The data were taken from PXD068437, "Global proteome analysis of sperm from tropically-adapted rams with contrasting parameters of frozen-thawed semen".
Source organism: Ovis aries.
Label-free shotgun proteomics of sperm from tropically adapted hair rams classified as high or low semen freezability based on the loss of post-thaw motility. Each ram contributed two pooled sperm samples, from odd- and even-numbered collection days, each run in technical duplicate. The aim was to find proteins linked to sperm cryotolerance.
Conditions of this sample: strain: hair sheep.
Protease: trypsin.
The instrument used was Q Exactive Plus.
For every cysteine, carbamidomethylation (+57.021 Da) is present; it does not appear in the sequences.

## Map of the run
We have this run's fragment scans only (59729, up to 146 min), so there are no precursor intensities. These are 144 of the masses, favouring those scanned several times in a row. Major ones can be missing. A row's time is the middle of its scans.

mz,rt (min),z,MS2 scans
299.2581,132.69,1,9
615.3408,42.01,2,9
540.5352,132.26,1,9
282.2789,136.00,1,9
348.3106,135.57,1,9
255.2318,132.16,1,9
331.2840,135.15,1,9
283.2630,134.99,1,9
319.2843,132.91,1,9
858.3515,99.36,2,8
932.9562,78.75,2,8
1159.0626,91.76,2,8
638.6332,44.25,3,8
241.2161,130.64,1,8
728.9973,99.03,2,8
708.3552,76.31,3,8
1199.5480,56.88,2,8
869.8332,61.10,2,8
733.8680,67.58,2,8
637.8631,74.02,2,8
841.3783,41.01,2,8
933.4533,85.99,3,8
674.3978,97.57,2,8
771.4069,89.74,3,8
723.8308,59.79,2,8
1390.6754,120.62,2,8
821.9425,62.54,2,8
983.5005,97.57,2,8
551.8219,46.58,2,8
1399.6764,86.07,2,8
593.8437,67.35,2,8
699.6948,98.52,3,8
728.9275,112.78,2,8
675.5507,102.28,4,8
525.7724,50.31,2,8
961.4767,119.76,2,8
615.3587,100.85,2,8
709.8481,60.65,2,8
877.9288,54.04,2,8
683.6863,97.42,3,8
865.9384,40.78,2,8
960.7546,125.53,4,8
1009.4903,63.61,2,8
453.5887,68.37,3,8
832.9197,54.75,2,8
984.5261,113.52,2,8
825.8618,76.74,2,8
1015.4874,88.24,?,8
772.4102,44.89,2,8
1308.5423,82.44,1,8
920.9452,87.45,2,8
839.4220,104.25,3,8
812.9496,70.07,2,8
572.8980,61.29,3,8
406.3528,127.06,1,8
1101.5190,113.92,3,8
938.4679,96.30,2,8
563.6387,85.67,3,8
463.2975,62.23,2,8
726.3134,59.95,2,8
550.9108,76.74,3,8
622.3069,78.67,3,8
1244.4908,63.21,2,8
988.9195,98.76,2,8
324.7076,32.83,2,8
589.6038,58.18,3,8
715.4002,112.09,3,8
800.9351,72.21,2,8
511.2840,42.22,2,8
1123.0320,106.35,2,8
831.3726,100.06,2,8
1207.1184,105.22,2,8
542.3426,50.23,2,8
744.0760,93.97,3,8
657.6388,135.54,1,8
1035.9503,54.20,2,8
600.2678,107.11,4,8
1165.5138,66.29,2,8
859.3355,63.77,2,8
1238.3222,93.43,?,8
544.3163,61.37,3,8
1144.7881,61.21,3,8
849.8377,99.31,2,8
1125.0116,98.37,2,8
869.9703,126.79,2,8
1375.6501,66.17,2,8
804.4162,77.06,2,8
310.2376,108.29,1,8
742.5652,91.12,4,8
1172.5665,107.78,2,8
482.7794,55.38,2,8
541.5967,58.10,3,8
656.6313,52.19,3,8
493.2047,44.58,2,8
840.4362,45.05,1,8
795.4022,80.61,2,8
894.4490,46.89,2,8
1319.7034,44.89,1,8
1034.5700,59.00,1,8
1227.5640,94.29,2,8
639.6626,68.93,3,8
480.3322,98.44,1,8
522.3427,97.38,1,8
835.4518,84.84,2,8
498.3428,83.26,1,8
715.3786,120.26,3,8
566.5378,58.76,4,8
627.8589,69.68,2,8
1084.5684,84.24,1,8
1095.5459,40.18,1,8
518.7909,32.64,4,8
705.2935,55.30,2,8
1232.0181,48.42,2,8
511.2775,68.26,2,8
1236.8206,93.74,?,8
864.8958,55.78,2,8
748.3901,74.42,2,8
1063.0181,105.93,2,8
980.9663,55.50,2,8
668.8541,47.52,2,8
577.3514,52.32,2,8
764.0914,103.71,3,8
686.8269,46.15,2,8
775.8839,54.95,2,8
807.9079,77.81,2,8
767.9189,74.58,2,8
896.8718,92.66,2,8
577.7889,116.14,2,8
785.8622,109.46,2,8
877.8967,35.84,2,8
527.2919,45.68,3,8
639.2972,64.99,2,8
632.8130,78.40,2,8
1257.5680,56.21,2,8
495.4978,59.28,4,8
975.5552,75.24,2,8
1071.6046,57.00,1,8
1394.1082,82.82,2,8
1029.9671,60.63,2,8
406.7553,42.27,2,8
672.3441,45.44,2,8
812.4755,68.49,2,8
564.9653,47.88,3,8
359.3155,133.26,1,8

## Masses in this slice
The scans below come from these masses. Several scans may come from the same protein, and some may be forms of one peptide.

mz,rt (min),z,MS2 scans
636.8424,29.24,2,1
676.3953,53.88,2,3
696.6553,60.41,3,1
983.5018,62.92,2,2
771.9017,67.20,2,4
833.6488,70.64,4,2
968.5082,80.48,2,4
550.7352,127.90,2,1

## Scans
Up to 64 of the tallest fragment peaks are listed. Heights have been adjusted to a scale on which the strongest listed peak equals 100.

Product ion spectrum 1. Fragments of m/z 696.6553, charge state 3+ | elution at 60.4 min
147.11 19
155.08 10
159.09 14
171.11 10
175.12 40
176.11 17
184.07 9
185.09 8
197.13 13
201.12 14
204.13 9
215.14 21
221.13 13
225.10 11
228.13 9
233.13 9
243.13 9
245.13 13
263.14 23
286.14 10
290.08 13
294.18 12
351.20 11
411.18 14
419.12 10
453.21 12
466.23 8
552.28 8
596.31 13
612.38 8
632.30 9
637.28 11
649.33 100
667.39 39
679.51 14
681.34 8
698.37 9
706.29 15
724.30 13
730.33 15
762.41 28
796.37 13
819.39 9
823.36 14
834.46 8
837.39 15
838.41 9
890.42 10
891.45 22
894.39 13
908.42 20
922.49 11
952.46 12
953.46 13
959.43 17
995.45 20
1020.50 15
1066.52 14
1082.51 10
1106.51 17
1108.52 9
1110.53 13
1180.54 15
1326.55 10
Ions assigned:
mz,ion
175.12,y1 +R
453.21,y3 +YD
552.28,y4 +V
649.33,y5 +P
762.41,y6 +L
891.45,y7 +E
1020.50,y8 +E
1180.54,y9 +C
225.10,b2 +HS
411.18,b3 +W
637.28,b5 +PE
724.30,b6 +S
837.39,b7 +L
908.42,b8 +A
1326.55,b11 +CEE
632.30,y5-NH3
706.29,b6-H2O
819.39,b7-H2O
890.42,b8-H2O
197.13,int. PV
201.12,int. SL
215.14,int. EL-CO
243.13,int. EL
263.14,int. VY
290.08,int. CE
419.12,int. CEE
159.09,immonium W
Top hit: HSWPESLACEELPVYDR
Confidence in the match: firm
Another precursor seems to contribute: FTPGMPSPYLTANDQDFGK (3+, m/z 695.99): y1 147.11, y2 204.13, y3 351.20, y4 466.23, y7 823.36, y8 894.39, y9 995.45, y10 1108.52

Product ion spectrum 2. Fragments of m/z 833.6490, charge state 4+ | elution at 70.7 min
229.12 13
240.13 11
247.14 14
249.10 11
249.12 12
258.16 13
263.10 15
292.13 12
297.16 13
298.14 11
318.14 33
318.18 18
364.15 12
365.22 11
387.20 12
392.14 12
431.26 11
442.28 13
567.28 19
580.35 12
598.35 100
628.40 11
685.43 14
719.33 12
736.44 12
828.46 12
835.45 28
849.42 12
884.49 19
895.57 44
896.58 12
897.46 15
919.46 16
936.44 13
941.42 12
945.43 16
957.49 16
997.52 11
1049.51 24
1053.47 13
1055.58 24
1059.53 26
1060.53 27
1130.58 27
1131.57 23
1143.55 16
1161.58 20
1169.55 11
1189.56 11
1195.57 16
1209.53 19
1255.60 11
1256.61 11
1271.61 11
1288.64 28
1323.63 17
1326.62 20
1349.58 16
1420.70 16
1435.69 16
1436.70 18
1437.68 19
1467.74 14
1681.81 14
Ions assigned: none made
Top hit: unknown

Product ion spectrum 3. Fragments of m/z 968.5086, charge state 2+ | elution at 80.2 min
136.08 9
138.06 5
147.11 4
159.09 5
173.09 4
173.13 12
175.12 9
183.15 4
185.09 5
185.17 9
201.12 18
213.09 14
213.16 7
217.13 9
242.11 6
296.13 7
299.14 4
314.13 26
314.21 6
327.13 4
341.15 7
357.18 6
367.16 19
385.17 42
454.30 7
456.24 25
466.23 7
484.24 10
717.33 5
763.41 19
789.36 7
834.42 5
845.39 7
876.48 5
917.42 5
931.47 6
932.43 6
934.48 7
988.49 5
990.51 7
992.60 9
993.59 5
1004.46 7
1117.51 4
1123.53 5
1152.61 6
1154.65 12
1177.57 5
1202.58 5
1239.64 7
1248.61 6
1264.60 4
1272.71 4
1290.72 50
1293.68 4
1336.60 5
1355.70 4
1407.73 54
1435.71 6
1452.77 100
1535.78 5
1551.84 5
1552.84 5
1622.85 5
Ions assigned:
mz,ion
175.12,y1 +R
763.41,y7
1152.61,y10 +FEL
1239.64,y11 +S
1407.73,y13 +PA
1535.78,y14 +Q
201.12,b2 +SL
314.21,b3 +L
173.13,a2
136.08,immonium Y
Top hit: SLLSQPASFELPGYSALR
Confidence in the match: firm

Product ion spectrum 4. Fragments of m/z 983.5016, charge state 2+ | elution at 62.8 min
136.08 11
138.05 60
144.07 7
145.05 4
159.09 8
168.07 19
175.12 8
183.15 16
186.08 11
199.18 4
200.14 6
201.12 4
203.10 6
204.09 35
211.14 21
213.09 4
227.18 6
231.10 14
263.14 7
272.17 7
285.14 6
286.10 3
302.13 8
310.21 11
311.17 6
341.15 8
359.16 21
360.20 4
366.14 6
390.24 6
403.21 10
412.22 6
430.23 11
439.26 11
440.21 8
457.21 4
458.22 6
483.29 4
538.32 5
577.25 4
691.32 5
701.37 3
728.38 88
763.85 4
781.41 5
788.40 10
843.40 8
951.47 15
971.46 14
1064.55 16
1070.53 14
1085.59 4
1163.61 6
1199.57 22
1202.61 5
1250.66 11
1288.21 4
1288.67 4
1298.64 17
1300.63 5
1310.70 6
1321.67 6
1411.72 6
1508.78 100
Ions assigned:
mz,ion
175.12,y1 +R
272.17,y2 +P
403.21,y3 +M
728.38,y6 +PVE
843.40,y7 +D
971.46,y8 +Q
1070.53,y9 +V
1199.57,y10 +E
1298.64,y11 +V
1411.72,y12 +L
1508.78,y13 +P
231.10,b2 +TE
302.13,b3 +A
359.16,b4 +G
458.22,b5 +V
213.09,b2-H2O
341.15,b4-H2O
440.21,b5-H2O
203.10,a2
430.23,a5
183.15,int. PL-CO
211.14,int. PL
310.21,int. VPL
439.26,int. PLVE
457.21,int. PVEM
538.32,int. PLVEV
Top hit: TEAGVPLVEVQDPVEMPR
Confidence in the match: firm

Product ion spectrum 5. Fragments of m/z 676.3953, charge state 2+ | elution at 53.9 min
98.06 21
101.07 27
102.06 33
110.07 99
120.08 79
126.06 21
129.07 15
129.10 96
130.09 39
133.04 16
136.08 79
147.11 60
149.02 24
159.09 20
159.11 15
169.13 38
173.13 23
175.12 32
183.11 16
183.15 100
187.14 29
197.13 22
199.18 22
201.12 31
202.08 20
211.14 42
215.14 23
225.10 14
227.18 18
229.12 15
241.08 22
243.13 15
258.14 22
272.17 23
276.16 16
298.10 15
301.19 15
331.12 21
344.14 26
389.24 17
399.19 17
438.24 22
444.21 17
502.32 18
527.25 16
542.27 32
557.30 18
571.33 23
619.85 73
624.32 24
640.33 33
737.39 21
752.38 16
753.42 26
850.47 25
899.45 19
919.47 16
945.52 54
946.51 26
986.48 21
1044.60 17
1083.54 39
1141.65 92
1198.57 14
Ions assigned:
mz,ion
147.11,y1 +K
276.16,y2 +E
389.24,y3 +L
502.32,y4 +L
945.52,y8
1044.60,y9 +V
1141.65,y10 +P
571.33,y10++
619.85,y11++ +P
211.14,b2 +LP
737.39,b7
850.47,b8 +L
129.10,y1-H2O
130.09,y1-NH3
258.14,y2-H2O
183.15,a2
331.12,int. SDQ
399.19,int. PVSD
444.21,int. SDQL
527.25,int. PVSDQ
640.33,int. PVSDQL
101.07,immonium Q
102.06,immonium E
Top hit: LPPVSDQLLLEK
Confidence in the match: firm

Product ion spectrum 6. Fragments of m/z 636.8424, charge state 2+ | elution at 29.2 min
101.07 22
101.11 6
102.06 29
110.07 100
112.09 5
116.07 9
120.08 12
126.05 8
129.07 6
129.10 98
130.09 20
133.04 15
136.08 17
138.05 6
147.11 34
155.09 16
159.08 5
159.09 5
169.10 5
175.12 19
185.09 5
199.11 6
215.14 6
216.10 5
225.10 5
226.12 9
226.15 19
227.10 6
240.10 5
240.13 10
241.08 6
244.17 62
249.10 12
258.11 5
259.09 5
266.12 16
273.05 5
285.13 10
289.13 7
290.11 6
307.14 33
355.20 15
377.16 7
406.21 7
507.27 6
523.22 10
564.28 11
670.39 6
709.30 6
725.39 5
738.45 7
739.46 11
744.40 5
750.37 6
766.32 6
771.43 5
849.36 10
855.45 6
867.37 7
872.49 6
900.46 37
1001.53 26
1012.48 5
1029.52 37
Ions assigned:
mz,ion
147.11,y1 +K
244.17,y2 +P
670.39,b6
771.43,b7 +T
1029.52,b9 +EE
129.10,y1-H2O
130.09,y1-NH3
226.15,y2-H2O
355.20,y3-H2O
1001.53,a9
101.11,immonium K
102.06,immonium E
112.09,immonium R-NH3
Top hit: RLEVTATEEPK
Confidence in the match: firm

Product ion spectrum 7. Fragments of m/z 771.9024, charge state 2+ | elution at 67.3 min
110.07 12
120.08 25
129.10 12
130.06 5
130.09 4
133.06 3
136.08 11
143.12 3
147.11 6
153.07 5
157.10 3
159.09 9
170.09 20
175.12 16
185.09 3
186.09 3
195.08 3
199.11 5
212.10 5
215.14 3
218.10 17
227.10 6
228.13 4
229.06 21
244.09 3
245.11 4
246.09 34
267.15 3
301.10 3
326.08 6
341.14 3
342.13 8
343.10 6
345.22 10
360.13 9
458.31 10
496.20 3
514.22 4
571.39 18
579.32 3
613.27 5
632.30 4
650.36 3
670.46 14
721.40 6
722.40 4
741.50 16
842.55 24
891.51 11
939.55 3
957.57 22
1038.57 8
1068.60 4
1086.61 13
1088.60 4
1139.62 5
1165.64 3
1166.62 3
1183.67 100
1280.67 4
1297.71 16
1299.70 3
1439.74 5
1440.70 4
Ions assigned:
mz,ion
147.11,y1 +K
1086.61,y10
1183.67,y11 +P
1297.71,y12 +N
246.09,b2 +MN
360.13,b3 +N
129.10,y1-H2O
130.09,y1-NH3
1068.60,y10-H2O
229.06,b2-NH3
343.10,b3-NH3
218.10,a2
157.10,int. PS-CO
185.09,int. PS
212.10,int. NP
228.13,int. NL
Top hit: MNNPIPSNLKSEAK
Confidence in the match: good

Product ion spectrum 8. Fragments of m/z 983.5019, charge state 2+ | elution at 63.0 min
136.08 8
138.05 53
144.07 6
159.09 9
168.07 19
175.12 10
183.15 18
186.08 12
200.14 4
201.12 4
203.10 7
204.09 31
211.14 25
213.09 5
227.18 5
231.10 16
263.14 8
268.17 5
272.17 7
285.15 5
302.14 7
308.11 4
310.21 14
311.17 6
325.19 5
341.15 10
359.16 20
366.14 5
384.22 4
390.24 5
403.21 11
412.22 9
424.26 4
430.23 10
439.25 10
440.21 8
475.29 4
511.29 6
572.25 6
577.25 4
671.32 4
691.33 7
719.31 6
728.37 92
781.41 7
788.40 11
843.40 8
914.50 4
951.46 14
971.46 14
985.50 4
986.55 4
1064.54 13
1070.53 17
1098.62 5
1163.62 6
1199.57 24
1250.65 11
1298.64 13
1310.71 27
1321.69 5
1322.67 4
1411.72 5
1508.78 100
The same precursor as scan 4 and at about the same time. The peaks in common include scan 4's y6, y7, y8, y9, y10, y11, y12 and y13.
Ions assigned:
mz,ion
175.12,y1 +R
272.17,y2 +P
403.21,y3 +M
728.37,y6 +PVE
843.40,y7 +D
971.46,y8 +Q
1070.53,y9 +V
1199.57,y10 +E
1298.64,y11 +V
1411.72,y12 +L
1508.78,y13 +P
231.10,b2 +TE
302.14,b3 +A
359.16,b4 +G
213.09,b2-H2O
341.15,b4-H2O
440.21,b5-H2O
203.10,a2
183.15,int. PL-CO
211.14,int. PL
310.21,int. VPL
325.19,int. AGVP
439.25,int. PLVE
Top hit: TEAGVPLVEVQDPVEMPR
Confidence in the match: firm

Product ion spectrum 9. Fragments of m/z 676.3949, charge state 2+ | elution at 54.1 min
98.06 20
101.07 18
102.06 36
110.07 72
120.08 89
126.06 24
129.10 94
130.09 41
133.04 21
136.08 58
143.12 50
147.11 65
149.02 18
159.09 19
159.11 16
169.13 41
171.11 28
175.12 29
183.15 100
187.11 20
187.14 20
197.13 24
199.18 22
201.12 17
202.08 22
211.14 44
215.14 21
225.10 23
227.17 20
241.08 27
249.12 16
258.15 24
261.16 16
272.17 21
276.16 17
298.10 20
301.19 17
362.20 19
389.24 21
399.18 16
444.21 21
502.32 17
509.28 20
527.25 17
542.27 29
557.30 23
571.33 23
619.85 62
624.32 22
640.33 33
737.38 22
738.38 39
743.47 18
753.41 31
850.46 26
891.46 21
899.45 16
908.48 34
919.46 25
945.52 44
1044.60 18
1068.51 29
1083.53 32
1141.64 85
Same precursor as scan 5 and at about the same time. Shared peaks include that scan's y2, y3, y4, y8, y9, y10, y10++ and y11++.
Ions assigned:
mz,ion
147.11,y1 +K
276.16,y2 +E
389.24,y3 +L
502.32,y4 +L
743.47,y6 +QL
945.52,y8 +SD
1044.60,y9 +V
1141.64,y10 +P
571.33,y10++
619.85,y11++ +P
211.14,b2 +LP
737.38,b7
850.46,b8 +L
129.10,y1-H2O
130.09,y1-NH3
258.15,y2-H2O
183.15,a2
444.21,int. SDQL
527.25,int. PVSDQ
640.33,int. PVSDQL
101.07,immonium Q
102.06,immonium E
Top hit: LPPVSDQLLLEK
Confidence in the match: firm

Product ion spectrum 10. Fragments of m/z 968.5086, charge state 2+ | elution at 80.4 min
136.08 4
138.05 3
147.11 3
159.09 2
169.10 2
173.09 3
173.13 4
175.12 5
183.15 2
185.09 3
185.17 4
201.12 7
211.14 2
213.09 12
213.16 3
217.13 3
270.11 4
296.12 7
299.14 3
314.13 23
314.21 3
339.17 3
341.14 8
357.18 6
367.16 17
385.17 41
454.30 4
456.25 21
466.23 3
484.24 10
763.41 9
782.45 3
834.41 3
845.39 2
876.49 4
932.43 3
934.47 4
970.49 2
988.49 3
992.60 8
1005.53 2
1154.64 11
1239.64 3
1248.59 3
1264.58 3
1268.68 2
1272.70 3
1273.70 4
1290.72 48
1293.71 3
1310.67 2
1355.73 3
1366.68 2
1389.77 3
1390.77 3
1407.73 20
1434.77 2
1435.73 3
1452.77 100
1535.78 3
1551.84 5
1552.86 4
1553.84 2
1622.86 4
Same precursor as scan 3 and at about the same time. Shared peaks include that scan's b2, b3, y1, y7, y11, y13 and y14.
Ions assigned:
mz,ion
175.12,y1 +R
763.41,y7
876.49,y8 +L
1005.53,y9 +E
1239.64,y11 +SF
1310.67,y12 +A
1407.73,y13 +P
1535.78,y14 +Q
201.12,b2 +SL
314.21,b3 +L
173.13,a2
136.08,immonium Y
Top hit: SLLSQPASFELPGYSALR
Confidence in the match: good

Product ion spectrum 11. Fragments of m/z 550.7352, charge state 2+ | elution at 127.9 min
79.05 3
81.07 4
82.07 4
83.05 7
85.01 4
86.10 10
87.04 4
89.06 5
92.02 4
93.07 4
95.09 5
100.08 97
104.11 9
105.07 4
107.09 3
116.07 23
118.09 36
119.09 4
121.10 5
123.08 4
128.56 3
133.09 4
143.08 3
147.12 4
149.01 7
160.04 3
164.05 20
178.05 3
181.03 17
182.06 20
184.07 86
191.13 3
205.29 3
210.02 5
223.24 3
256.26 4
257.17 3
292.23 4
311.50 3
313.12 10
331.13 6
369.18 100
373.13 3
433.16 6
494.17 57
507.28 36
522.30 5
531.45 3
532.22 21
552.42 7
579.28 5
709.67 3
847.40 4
Ions assigned: none made
Top hit: VHCADGPCGK
Confidence in the match: tentative

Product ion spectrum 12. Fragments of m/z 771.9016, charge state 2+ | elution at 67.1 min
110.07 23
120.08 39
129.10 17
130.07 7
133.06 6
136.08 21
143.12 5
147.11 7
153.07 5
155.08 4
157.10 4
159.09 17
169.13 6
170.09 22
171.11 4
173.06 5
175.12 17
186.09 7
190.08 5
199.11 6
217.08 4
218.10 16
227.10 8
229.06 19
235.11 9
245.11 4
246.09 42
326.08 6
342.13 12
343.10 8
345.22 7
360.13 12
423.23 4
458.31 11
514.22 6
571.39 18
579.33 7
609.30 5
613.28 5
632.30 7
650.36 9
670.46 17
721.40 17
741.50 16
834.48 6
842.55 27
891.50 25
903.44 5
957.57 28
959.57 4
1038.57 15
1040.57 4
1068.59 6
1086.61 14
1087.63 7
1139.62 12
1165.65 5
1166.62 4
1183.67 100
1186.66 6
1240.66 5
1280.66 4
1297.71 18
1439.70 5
The same precursor as scan 7 and at about the same time. The peaks in common include that scan's b2, b3, y1, y10, y11 and y12.
Ions assigned:
mz,ion
147.11,y1 +K
1086.61,y10
1183.67,y11 +P
1297.71,y12 +N
246.09,b2 +MN
360.13,b3 +N
129.10,y1-H2O
1165.65,y11-H2O
229.06,b2-NH3
343.10,b3-NH3
218.10,a2
Top hit: MNNPIPSNLKSEAK
Confidence in the match: good
Another precursor seems to contribute: ANDTTFGLAAGVFTR (2+, m/z 770.89): y1 175.12, b2 186.09, y3 423.23, y6 650.36, y7 721.40, y9 891.50, y10 1038.57, y11 1139.62

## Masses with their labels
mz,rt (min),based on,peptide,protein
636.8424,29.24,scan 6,RLEVTATEEPK,CCDC116
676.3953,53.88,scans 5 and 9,LPPVSDQLLLEK,CCDC116
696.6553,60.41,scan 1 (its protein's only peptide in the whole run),HSWPESLACEELPVYDR,FRZB (rests on one peptide)
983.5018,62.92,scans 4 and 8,TEAGVPLVEVQDPVEMPR,CCDC116
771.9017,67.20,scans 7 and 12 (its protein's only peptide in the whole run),MNNPIPSNLKSEAK,SH3YL1 (rests on one peptide)
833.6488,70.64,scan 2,no label,-
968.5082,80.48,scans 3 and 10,SLLSQPASFELPGYSALR,CCDC116
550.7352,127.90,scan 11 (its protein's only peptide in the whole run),VHCADGPCGK (uncertain),"SLC39A4, if the peptide is right (rests on one peptide)"

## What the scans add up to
- Scans 3, 4, 5, 6, 8, 9 and 10: 4 peptides of Uncharacterized protein (CCDC116, A0AC11CSP7). These scans cover residues 102-119, 187-198, 281-298 and 405-415 of its 695 residues.